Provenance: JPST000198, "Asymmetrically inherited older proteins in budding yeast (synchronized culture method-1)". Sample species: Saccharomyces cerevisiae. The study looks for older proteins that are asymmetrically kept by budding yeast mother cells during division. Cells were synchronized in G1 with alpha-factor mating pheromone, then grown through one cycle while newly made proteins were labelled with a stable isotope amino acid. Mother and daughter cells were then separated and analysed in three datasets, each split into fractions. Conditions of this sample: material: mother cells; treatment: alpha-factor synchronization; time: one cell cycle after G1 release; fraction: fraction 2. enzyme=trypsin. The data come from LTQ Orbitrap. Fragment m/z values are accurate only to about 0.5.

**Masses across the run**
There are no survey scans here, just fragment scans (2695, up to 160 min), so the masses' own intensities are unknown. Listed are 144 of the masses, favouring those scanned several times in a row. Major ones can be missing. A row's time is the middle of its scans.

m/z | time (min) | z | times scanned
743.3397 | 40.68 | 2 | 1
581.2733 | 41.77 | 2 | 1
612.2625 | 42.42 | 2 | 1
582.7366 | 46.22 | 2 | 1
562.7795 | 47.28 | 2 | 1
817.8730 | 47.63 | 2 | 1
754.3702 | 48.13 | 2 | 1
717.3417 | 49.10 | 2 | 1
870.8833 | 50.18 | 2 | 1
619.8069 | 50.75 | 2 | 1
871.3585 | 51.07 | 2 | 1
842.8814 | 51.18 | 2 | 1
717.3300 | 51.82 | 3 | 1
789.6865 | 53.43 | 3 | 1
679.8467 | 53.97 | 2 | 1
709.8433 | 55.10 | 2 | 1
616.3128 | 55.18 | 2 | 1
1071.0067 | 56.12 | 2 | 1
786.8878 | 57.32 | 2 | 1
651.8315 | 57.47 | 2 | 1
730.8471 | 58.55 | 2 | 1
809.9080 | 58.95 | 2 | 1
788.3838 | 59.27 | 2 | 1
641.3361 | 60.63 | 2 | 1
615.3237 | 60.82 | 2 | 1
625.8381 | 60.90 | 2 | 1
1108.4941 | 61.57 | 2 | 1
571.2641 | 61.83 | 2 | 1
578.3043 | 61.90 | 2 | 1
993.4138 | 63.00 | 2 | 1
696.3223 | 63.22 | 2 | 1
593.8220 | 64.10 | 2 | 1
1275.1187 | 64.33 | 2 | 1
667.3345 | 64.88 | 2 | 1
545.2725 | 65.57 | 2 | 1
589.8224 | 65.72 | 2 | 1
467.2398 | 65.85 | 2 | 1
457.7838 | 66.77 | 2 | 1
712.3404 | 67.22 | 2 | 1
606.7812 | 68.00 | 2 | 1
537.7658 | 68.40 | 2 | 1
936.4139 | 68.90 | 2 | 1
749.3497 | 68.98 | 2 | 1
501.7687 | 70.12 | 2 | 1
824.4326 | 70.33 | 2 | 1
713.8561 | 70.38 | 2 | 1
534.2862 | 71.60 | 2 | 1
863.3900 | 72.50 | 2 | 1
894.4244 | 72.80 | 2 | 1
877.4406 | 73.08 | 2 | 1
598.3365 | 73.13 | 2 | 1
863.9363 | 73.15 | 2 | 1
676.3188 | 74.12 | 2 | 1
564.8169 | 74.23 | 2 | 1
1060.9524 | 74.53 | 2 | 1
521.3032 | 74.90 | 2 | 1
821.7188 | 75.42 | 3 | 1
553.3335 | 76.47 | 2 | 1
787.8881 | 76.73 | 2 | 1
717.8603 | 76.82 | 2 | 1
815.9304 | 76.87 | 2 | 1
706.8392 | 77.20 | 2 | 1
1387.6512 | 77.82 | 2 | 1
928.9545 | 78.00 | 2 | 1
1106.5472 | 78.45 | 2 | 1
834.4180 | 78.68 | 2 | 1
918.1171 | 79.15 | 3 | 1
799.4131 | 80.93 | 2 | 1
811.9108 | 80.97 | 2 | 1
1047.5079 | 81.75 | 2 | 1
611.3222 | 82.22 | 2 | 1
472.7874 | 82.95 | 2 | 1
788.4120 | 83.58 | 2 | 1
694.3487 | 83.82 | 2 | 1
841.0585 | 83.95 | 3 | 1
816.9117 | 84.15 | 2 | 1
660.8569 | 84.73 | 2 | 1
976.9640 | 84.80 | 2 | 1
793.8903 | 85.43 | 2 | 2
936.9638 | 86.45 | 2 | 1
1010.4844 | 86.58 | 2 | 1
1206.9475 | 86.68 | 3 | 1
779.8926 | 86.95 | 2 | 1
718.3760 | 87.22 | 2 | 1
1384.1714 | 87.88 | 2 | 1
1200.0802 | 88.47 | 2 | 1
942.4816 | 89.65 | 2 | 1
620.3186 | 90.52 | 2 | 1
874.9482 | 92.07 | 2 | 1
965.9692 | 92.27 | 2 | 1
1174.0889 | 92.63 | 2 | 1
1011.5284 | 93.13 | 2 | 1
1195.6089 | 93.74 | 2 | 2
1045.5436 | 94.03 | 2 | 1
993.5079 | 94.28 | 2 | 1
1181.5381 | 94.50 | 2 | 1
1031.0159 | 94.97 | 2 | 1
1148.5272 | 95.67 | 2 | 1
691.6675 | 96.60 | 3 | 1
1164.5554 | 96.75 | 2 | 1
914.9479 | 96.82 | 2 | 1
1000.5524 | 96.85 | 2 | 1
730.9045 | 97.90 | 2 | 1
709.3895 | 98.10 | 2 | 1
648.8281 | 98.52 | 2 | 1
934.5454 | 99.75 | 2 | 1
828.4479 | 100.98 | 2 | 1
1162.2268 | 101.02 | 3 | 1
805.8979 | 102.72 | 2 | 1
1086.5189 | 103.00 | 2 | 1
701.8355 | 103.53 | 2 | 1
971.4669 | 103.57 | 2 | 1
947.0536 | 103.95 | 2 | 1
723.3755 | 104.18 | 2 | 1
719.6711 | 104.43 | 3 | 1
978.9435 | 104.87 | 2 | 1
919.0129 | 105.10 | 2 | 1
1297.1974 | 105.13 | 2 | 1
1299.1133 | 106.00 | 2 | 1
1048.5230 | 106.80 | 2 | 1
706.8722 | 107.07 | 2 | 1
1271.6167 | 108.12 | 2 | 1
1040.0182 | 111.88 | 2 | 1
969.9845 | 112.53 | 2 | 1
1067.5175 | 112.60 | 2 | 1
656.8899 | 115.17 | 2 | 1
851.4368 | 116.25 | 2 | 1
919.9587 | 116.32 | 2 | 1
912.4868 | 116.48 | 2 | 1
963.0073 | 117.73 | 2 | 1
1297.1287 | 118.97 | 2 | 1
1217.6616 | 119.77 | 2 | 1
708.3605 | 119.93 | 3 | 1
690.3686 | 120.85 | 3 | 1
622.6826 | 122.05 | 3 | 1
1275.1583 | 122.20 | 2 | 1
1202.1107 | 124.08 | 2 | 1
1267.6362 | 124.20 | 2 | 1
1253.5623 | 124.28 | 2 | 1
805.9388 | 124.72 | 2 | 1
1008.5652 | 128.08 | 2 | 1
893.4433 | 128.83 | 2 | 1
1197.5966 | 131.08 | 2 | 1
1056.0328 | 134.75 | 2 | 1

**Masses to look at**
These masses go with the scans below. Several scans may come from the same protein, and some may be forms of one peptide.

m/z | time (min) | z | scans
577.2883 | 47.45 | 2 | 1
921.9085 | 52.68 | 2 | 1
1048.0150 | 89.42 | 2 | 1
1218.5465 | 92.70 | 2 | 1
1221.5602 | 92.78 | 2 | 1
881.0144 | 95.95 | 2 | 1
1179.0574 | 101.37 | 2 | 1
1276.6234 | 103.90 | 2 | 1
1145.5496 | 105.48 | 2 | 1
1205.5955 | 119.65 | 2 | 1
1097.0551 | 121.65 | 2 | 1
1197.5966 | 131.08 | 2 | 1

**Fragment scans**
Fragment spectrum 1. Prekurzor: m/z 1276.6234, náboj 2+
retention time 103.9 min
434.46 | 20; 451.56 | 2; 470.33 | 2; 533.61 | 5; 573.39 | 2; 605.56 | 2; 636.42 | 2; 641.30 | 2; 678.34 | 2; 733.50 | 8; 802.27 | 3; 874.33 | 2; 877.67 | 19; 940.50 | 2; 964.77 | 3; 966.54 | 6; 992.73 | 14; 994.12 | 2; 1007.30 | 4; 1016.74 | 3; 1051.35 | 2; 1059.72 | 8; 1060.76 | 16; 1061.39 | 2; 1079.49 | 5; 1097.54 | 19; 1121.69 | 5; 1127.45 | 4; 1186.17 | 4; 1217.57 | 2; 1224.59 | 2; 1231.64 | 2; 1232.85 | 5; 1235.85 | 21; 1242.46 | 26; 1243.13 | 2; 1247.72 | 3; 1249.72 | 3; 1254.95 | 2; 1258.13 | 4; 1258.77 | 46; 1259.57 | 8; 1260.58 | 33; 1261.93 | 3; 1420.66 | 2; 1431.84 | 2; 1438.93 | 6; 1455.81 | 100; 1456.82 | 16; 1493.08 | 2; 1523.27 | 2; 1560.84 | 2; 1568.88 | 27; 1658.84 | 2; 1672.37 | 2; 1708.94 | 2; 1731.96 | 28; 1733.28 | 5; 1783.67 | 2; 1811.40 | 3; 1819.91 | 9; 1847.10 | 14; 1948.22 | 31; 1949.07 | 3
Labelled peaks: 434.46 is y4, 533.61 is y5 +V, 733.50 is y7 +SL, 877.67 is y9 +GS, 992.73 is y10 +D, 1121.69 is y11 +E, 1235.85 is y12 +N, 1455.81 is y14 +YG, 1568.88 is y15 +I, 1731.96 is y16 +Y, 1847.10 is y17 +D, 1948.22 is y18 +T, 605.56 is b6, 1097.54 is b10, 1260.58 is b11 +Y, 1431.84 is b13 +GN, 1560.84 is b14 +E, 1819.91 is b17 +DGS, 1217.57 is y12-H2O, 1438.93 is y14-NH3, 966.54 is b9-H2O, 1658.84 is b15-NH3, 1232.85 is a11, 1456.82 is y14+i, 1949.07 is y18+i
Candidates:
1. FSSAVITDYIYGNEDGSSLVSSLK (99%)
Protein: Uncharacterized protein YOL098C (YOL098C, Q12496)

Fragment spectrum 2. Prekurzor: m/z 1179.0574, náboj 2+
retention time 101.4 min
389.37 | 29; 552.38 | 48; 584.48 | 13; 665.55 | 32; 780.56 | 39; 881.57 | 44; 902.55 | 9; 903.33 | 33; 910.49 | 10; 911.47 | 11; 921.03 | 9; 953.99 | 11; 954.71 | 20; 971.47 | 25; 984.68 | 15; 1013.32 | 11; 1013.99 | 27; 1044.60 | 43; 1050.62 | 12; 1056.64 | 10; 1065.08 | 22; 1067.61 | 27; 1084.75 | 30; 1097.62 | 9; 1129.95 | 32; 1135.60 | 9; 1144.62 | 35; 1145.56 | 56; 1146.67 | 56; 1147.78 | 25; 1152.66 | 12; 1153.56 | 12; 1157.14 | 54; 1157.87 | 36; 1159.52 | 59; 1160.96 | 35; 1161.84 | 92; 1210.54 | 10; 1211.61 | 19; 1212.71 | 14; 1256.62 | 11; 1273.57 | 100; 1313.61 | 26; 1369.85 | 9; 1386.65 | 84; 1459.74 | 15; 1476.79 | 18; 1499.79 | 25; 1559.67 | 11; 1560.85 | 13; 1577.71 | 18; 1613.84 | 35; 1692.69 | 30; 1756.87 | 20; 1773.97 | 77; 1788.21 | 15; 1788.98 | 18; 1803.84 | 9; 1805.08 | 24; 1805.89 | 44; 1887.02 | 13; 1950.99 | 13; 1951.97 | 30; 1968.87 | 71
Labelled peaks: 389.37 is y3 +NQK, 552.38 is y4 +Y, 665.55 is y5 +L, 780.56 is y6 +D, 881.57 is y7 +T, 1044.60 is y8 +Y, 1159.52 is y9 +D, 1273.57 is y10 +N, 1386.65 is y11 +L, 1499.79 is y12 +L, 1613.84 is y13 +N, 1773.97 is y14 +C(cam), 1887.02 is y15 +I, 1065.08 is y17^2 +QN, 1129.95 is y18^2 +E, 584.48 is b5, 971.47 is b8 +C(cam)NL, 1084.75 is b9 +L, 1313.61 is b11 +ND, 1476.79 is b12 +Y, 1577.71 is b13 +T, 1692.69 is b14 +D, 1805.89 is b15 +L, 1968.87 is b16 +Y, 1256.62 is y10-NH3, 1756.87 is y14-NH3, 954.71 is b8-NH3, 1067.61 is b9-NH3, 1459.74 is b12-NH3, 1559.67 is b13-H2O, 1560.85 is b13-NH3, 1788.98 is b15-NH3, 1950.99 is b16-H2O, 1951.97 is b16-NH3
Candidates:
1. VEQNIC(cam)NLLNDYTDLYNQK (99%)
Protein: CCA tRNA nucleotidyltransferase, mitochondrial (CCA1, P21269)

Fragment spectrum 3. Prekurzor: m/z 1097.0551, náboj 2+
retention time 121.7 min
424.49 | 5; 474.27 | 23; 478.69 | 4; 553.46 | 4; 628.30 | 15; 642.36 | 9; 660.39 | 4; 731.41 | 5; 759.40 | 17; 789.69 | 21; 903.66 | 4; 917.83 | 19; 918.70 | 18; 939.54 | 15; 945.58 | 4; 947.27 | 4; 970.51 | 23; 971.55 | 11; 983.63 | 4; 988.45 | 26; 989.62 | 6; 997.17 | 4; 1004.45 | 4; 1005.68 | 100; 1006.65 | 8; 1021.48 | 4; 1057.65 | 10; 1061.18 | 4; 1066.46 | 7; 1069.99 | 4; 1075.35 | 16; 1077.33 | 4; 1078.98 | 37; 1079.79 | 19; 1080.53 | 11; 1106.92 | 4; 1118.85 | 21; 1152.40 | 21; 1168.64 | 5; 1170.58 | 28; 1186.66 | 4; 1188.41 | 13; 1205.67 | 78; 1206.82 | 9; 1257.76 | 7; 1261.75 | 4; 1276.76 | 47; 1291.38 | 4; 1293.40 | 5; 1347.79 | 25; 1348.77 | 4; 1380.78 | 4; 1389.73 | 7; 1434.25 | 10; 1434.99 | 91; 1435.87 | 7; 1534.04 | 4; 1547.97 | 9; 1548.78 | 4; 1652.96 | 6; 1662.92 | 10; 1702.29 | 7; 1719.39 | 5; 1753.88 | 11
Labelled peaks: 642.36 is y6, 789.69 is y7 +F, 1005.68 is y9 +SE, 1118.85 is y10 +I, 1205.67 is y11 +S, 1276.76 is y12 +A, 1347.79 is y13 +A, 1434.99 is y14 +S, 1547.97 is y15 +I, 1662.92 is y16 +D, 939.54 is y19^2 +SGA, 997.17 is y20^2 +D, 759.40 is b8, 988.45 is b11 +SAA, 1075.35 is b12 +S, 1188.41 is b13 +I, 628.30 is b7-H2O, 970.51 is b11-H2O, 1057.65 is b12-H2O, 1170.58 is b13-H2O, 1257.76 is b14-H2O, 731.41 is a8, 971.55 is b11-H2O+i, 989.62 is b11+i, 1006.65 is y9+i, 1206.82 is y11+i, 1348.77 is y13+i, 1435.87 is y14+i, 1548.78 is y15+i
Candidates:
1. SIDSGADISAASISEFLTGAFK(+6) (99%)
Protein: Sulfite reductase [NADPH] flavoprotein component (MET10, P39692)

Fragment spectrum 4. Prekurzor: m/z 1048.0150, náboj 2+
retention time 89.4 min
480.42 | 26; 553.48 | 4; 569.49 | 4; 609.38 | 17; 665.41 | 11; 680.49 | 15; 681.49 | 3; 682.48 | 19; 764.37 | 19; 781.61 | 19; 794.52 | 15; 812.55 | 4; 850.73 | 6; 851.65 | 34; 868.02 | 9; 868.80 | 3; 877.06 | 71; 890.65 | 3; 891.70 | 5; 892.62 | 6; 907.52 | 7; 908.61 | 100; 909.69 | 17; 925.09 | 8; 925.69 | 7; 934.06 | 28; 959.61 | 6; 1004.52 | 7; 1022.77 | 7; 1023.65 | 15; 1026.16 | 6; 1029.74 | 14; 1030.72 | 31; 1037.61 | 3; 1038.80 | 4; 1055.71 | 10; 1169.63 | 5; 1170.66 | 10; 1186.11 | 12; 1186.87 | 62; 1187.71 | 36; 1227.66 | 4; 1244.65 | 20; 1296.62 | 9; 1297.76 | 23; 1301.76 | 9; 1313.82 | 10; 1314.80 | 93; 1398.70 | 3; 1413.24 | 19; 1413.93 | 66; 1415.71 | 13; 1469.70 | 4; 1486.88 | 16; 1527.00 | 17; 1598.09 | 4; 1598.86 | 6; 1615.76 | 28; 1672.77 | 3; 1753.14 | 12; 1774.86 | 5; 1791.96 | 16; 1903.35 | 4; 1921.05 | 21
Labelled peaks: 480.42 is y4, 609.38 is y5 +E, 680.49 is y6 +A, 794.52 is y7 +N, 851.65 is y8 +G, 908.61 is y9 +G, 1055.71 is y10 +F, 1186.87 is y11 +M, 1314.80 is y12 +Q, 1413.93 is y13 +V, 1527.00 is y14 +I, 1753.14 is y16 +PE, 877.06 is y16^2, 934.06 is y17^2 +N, 569.49 is b5, 682.48 is b6 +I, 781.61 is b7 +V, 1244.65 is b11, 1301.76 is b12 +G, 1415.71 is b13 +N, 1486.88 is b14 +A, 1615.76 is b15 +E, 1672.77 is b16 +G, 890.65 is y9-H2O, 1037.61 is y10-H2O, 1296.62 is y12-H2O, 1297.76 is y12-NH3, 868.02 is y16-H2O^2, 925.09 is y17-H2O^2, 665.41 is b6-NH3, 892.62 is b8-NH3, 1022.77 is b9-H2O, 1023.65 is b9-NH3, 1170.66 is b10-NH3, 1227.66 is b11-NH3, 1398.70 is b13-NH3, 1469.70 is b14-NH3, 1598.86 is b15-NH3, 764.37 is b7-NH3 or y14^2, 681.49 is y6+i
Candidates:
1. VENPEIVQMFGGNAEGLER(+6) (99%)
Protein: 1,3-beta-glucan synthase component FKS1 (FKS1, P38631)

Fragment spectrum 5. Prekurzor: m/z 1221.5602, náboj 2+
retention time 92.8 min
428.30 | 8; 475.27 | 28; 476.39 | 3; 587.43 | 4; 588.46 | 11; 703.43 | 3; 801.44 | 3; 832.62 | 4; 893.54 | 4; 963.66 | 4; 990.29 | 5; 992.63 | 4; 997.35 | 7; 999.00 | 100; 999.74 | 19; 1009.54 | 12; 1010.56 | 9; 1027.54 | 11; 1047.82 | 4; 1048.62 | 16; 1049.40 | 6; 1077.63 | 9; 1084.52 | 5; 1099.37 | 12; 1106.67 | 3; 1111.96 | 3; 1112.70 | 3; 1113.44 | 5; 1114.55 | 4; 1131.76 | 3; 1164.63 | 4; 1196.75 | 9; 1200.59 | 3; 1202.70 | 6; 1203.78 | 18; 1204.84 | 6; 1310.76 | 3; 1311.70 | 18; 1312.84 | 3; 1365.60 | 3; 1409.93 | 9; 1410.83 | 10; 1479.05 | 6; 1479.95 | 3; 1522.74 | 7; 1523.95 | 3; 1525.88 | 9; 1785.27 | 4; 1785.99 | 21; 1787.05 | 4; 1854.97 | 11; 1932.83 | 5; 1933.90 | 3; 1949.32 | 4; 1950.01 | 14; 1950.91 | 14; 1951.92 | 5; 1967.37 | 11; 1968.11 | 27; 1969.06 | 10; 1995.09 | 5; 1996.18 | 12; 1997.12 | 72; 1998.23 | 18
Labelled peaks: 1196.75 is y10, 1311.70 is y11 +D, 1410.83 is y12 +V, 1525.88 is y13 +D, 1785.99 is y15 +PY, 893.54 is y15^2, 1997.12 is y17 +PN, 999.00 is y17^2, 1048.62 is y18^2 +V, 1099.37 is y19^2 +T, 1164.63 is y20^2 +M, 1131.76 is b10, 990.29 is y17-H2O^2, 428.30 is b4-H2O, 1312.84 is y11+i, 1787.05 is y15+i, 1998.23 is y17+i
Candidates:
1. NMTVPNPYDVDLNMEDIPAC(cam)K(+6) (90%)
Protein: General negative regulator of transcription subunit 1 (CDC39, P25655)

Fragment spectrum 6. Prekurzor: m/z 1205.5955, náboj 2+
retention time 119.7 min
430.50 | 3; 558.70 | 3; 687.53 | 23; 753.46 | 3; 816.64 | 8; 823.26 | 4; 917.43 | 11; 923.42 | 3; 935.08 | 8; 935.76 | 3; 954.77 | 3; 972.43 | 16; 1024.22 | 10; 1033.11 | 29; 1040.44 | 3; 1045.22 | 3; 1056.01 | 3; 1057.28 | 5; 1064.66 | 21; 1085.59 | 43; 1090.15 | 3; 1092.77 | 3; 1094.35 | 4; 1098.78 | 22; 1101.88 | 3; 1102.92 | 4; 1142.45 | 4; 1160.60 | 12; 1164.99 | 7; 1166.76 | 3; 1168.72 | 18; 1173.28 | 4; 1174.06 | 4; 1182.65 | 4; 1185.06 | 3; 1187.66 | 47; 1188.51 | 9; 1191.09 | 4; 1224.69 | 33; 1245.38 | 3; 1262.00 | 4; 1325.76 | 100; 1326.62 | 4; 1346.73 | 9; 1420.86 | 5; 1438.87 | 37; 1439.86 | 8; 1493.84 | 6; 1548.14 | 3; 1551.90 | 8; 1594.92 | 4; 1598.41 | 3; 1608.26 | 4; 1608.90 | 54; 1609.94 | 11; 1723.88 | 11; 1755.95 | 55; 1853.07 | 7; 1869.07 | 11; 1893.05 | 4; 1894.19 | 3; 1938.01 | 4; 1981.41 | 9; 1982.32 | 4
Labelled peaks: 430.50 is y4, 558.70 is y5 +Q, 687.53 is y6 +E, 816.64 is y7 +E, 917.43 is y8 +T, 1064.66 is y9 +M(ox), 1224.69 is y10 +C(cam), 1325.76 is y11 +T, 1438.87 is y12 +L, 1551.90 is y13 +L, 1608.90 is y14 +G, 1755.95 is y15 +F, 1869.07 is y16 +I, 935.08 is y16^2, 1033.11 is y18^2 +PV, 1098.78 is y19^2 +M, 972.43 is b9, 1085.59 is b10 +L, 1346.73 is b12 +TC(cam), 1493.84 is b13 +M(ox), 1594.92 is b14 +T, 1723.88 is b15 +E, 1853.07 is b16 +E, 1420.86 is y12-H2O, 1024.22 is y18-H2O^2, 954.77 is b9-H2O, 1168.72 is b11-H2O, 1326.62 is y11+i, 1439.86 is y12+i, 1609.94 is y14+i
Candidates:
1. VDMPVIFGLLTC(cam)M(ox)TEEQALAR (99%)
Protein: 6,7-dimethyl-8-ribityllumazine synthase (RIB4, P50861)

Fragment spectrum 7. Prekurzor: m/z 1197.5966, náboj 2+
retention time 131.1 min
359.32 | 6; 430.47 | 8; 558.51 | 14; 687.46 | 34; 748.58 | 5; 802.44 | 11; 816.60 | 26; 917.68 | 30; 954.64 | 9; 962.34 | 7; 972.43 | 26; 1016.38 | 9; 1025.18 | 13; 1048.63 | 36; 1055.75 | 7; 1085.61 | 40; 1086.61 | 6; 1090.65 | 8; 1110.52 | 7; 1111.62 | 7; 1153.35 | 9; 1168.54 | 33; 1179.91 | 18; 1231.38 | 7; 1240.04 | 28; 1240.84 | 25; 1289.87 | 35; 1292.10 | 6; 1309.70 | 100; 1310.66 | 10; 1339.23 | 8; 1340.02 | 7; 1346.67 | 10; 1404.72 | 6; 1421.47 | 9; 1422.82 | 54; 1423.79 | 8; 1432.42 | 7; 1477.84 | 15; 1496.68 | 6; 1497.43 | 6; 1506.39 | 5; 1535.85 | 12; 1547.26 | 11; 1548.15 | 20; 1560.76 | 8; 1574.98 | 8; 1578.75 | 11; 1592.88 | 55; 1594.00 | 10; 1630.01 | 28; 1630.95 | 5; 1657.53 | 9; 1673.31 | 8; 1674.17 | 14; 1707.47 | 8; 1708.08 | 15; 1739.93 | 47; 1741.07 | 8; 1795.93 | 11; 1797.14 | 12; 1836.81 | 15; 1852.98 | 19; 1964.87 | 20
Against scan 6, this peptide measures about 16.00 Da lighter. Recurring here: scan 6's b9, b10, b12, y4, y5, y6, y7 and y8. Shifted by that mass: that scan's b13 to 1477.84, b14 to 1578.75, b15 to 1708.08, b16 to 1836.81, y9 to 1048.63.
Labelled peaks: 359.32 is y3 +LAR, 430.47 is y4 +A, 558.51 is y5 +Q, 687.46 is y6 +E, 816.60 is y7 +E, 917.68 is y8 +T, 1048.63 is y9 +M, 1309.70 is y11 +TC(cam), 1422.82 is y12 +L, 1535.85 is y13 +L, 1592.88 is y14 +G, 1739.93 is y15 +F, 1852.98 is y16 +I, 1025.18 is y18^2 +PV, 1090.65 is y19^2 +M, 802.44 is b7, 972.43 is b9 +GL, 1085.61 is b10 +L, 1346.67 is b12 +TC(cam), 1477.84 is b13 +M, 1578.75 is b14 +T, 1708.08 is b15 +E, 1836.81 is b16 +E, 1964.87 is b17 +Q, 1404.72 is y12-H2O, 1574.98 is y14-H2O, 1016.38 is y18-H2O^2, 954.64 is b9-H2O, 1560.76 is b14-H2O, 1086.61 is b10+i, 1310.66 is y11+i, 1423.79 is y12+i, 1594.00 is y14+i, 1741.07 is y15+i
Candidates:
1. VDMPVIFGLLTC(cam)MTEEQALAR (99%)
Protein: 6,7-dimethyl-8-ribityllumazine synthase (RIB4, P50861)

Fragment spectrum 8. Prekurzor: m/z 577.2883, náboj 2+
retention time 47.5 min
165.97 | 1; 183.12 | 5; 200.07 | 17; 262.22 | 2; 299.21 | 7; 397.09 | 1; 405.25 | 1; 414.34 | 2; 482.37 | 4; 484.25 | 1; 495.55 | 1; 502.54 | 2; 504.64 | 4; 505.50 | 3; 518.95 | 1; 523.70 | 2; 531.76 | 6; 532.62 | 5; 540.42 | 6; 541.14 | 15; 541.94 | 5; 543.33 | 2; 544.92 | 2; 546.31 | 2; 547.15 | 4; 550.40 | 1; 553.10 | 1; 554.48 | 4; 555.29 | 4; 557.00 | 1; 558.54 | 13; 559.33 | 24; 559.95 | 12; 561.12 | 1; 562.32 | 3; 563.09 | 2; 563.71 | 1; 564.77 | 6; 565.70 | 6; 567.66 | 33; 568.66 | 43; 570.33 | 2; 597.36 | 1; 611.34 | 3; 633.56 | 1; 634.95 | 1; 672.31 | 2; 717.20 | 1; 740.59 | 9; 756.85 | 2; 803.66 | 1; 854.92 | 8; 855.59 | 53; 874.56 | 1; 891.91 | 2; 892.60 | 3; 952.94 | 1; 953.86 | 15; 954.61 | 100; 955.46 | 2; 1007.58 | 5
Labelled peaks: 482.37 is y4, 611.34 is y5 +E, 740.59 is y6 +E, 855.59 is y7 +D, 954.61 is y8 +V, 200.07 is b2 +AQ, 299.21 is b3 +V, 414.34 is b4 +D, 543.33 is b5 +E, 183.12 is b2-NH3, 568.66 is parent-H2O^2, 955.46 is y8+i
Candidates:
1. AQVDEETLDK(+6) (99%)
Protein: Tryptophan--tRNA ligase, cytoplasmic (WRS1, Q12109)

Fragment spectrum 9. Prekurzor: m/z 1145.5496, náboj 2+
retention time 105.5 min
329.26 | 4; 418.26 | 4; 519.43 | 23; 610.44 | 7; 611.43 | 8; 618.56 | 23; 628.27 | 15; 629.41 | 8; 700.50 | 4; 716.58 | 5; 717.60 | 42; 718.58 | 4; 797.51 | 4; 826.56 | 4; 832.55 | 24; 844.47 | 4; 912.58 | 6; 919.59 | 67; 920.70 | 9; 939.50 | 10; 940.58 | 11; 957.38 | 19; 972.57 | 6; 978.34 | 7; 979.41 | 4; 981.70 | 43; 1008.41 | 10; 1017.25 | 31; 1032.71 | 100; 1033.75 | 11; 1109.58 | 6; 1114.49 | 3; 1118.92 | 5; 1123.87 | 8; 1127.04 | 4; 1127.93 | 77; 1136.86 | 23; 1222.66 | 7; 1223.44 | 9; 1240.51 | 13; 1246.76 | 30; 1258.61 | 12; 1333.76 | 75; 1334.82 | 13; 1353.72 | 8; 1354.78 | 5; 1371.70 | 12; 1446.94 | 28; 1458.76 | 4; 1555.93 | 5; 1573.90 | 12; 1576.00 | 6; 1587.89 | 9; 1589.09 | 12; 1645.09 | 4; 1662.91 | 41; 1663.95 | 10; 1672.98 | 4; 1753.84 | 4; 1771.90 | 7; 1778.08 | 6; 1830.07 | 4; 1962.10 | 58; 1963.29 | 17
Labelled peaks: 418.26 is y3 +NER, 519.43 is y4 +T, 618.56 is y5 +V, 717.60 is y6 +V, 832.55 is y7 +D, 919.59 is y8 +S, 1032.71 is y9 +L, 1246.76 is y11 +TI, 1333.76 is y12 +S, 1446.94 is y13 +I, 1576.00 is y14 +E, 1662.91 is y15 +S, 1778.08 is y16 +D, 1962.10 is y18 +PS, 981.70 is y18^2, 1017.25 is y19^2 +A, 329.26 is b3 +C(cam)PA, 628.27 is b6 +PSD, 844.47 is b8 +SE, 957.38 is b9 +I, 1258.61 is b12 +STI, 1371.70 is b13 +L, 1458.76 is b14 +S, 1573.90 is b15 +D, 1672.98 is b16 +V, 1771.90 is b17 +V, 700.50 is y6-NH3, 972.57 is y18-H2O^2, 1008.41 is y19-H2O^2, 610.44 is b6-H2O, 611.43 is b6-NH3, 826.56 is b8-H2O, 939.50 is b9-H2O, 940.58 is b9-NH3, 1240.51 is b12-H2O, 1353.72 is b13-H2O, 1555.93 is b15-H2O, 1753.84 is b17-H2O, 1136.86 is parent-H2O^2, 629.41 is b6+i, 718.58 is y6+i, 920.70 is y8+i, 1033.75 is y9+i, 1334.82 is y12+i, 1354.78 is b13-H2O+i, 1663.95 is y15+i, 1963.29 is y18+i
Candidates:
1. C(cam)PAPSDSEISTILSDVVTNER (99%)
Protein: Replication factor C subunit 5 (RFC5, P38251)

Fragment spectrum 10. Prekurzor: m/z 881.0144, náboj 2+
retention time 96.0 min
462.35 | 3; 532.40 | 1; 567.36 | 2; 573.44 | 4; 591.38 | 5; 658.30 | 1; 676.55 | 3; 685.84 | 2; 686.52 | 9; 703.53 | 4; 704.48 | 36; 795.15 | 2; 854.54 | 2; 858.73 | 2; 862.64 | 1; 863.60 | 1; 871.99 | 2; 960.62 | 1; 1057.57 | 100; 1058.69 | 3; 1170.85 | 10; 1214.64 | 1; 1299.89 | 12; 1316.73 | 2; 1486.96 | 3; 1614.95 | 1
Labelled peaks: nothing assigned
Candidates: unidentified

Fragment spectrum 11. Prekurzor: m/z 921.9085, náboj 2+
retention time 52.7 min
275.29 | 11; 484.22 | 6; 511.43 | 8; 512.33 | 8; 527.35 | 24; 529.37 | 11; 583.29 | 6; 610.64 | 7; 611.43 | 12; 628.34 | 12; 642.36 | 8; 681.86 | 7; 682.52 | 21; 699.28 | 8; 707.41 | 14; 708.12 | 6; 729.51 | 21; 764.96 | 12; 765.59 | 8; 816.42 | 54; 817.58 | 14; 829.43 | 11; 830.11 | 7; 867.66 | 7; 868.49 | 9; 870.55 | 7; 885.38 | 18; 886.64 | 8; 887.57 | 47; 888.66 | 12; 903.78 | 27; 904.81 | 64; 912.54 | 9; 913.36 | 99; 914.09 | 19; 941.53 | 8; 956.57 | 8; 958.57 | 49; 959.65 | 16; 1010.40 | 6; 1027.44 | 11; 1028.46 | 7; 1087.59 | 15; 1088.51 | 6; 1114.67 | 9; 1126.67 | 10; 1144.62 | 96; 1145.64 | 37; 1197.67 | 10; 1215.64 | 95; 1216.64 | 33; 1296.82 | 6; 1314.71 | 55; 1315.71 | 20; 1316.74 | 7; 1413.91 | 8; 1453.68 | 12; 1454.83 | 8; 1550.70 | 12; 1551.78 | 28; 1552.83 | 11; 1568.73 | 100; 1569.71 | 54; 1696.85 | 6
Labelled peaks: 275.29 is y2 +QK, 527.35 is y4 +HD, 642.36 is y5 +D, 729.51 is y6 +S, 816.42 is y7 +S, 887.57 is y8 +A, 958.57 is y9 +A, 1087.59 is y10 +E, 1144.62 is y11 +G, 1215.64 is y12 +A, 1314.71 is y13 +V, 1413.91 is y14 +V, 707.41 is y14^2, 764.96 is y15^2 +D, 829.43 is y16^2 +E, 529.37 is b5, 628.34 is b6 +V, 885.38 is b9 +AGE, 956.57 is b10 +A, 1027.44 is b11 +A, 1114.67 is b12 +S, 1453.68 is b15 +SDH, 1568.73 is b16 +D, 1696.85 is b17 +Q, 870.55 is y8-NH3, 941.53 is y9-NH3, 1126.67 is y11-H2O, 1197.67 is y12-H2O, 1296.82 is y13-H2O, 511.43 is b5-H2O, 512.33 is b5-NH3, 611.43 is b6-NH3, 682.52 is b7-NH3, 867.66 is b9-H2O, 868.49 is b9-NH3, 1550.70 is b16-H2O, 1551.78 is b16-NH3, 913.36 is parent-H2O^2, 817.58 is y7+i, 888.66 is y8+i, 959.65 is y9+i, 1028.46 is b11+i, 1088.51 is y10+i, 1145.64 is y11+i, 1216.64 is y12+i, 1315.71 is y13+i, 1454.83 is b15+i, 1552.83 is b16-NH3+i, 1569.71 is b16+i
Candidates:
1. NAEDVVAGEAASSDHDQK (99%)
Protein: Uncharacterized helicase-like protein YBL111C (YBL111C, Q3E7Y5) (or a close relative)

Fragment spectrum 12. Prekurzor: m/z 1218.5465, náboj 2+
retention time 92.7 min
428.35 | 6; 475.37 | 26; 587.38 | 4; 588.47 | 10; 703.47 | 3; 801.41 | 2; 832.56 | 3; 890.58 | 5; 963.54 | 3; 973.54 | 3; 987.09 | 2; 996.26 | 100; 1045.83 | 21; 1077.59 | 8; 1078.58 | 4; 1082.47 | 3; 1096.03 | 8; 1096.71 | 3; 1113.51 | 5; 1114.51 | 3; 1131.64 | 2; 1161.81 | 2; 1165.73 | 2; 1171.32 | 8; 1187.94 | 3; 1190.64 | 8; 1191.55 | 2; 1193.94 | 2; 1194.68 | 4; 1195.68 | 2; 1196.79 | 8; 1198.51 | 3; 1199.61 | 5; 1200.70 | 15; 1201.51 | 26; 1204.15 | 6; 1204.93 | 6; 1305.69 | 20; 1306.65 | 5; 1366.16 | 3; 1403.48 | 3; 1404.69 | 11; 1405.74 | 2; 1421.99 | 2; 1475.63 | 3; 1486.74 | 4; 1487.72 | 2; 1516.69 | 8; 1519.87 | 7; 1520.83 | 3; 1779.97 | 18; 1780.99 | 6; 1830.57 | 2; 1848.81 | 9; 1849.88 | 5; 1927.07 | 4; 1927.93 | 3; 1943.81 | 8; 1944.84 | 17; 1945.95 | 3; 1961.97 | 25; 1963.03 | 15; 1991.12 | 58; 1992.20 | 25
Compared with scan 5, this peptide measures about 6.03 Da lighter. The peaks in common include that scan's b10. Shifted by that mass: scan 5's y10 to 1190.64, y11 to 1305.69, y12 to 1404.69, y13 to 1519.87, y15 to 1779.97.
Labelled peaks: 475.37 is y4, 588.47 is y5 +I, 703.47 is y6 +D, 832.56 is y7 +E, 963.54 is y8 +M, 1077.59 is y9 +N, 1190.64 is y10 +L, 1305.69 is y11 +D, 1404.69 is y12 +V, 1519.87 is y13 +D, 1779.97 is y15 +PY, 890.58 is y15^2, 1991.12 is y17 +PN, 996.26 is y17^2, 1045.83 is y18^2 +V, 1096.03 is y19^2 +T, 1161.81 is y20^2 +M, 1131.64 is b10, 1848.81 is b16, 1961.97 is b17 +I, 987.09 is y17-H2O^2, 428.35 is b4-H2O, 1113.51 is b10-H2O, 1943.81 is b17-H2O, 1944.84 is b17-NH3, 1078.58 is y9+i, 1191.55 is y10+i, 1306.65 is y11+i, 1405.74 is y12+i, 1520.83 is y13+i, 1780.99 is y15+i, 1849.88 is b16+i, 1945.95 is b17-NH3+i, 1963.03 is b17+i, 1992.20 is y17+i
Candidates:
1. NMTVPNPYDVDLNMEDIPAC(cam)K (99%)
Protein: General negative regulator of transcription subunit 1 (CDC39, P25655)

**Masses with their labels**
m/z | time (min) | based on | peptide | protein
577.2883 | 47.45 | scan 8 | AQVDEETLDK(+6) | WRS1
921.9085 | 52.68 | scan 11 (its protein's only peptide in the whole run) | NAEDVVAGEAASSDHDQK | YBL111C (or a close relative) (rests on one peptide)
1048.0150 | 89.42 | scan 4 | VENPEIVQMFGGNAEGLER(+6) | FKS1
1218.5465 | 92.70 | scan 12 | NMTVPNPYDVDLNMEDIPAC(cam)K | CDC39
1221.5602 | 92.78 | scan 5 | NMTVPNPYDVDLNMEDIPAC(cam)K(+6) | CDC39
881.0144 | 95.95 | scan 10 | unlabelled | -
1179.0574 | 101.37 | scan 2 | VEQNIC(cam)NLLNDYTDLYNQK | CCA1
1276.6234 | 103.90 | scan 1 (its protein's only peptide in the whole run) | FSSAVITDYIYGNEDGSSLVSSLK | YOL098C (rests on one peptide)
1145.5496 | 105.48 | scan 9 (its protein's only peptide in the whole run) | C(cam)PAPSDSEISTILSDVVTNER | RFC5 (rests on one peptide)
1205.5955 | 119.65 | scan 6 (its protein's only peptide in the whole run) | VDMPVIFGLLTC(cam)M(ox)TEEQALAR | RIB4 (rests on one peptide)
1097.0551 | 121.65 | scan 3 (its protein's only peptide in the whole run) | SIDSGADISAASISEFLTGAFK(+6) | MET10 (rests on one peptide)
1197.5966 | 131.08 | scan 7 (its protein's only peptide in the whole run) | VDMPVIFGLLTC(cam)MTEEQALAR | RIB4 (rests on one peptide)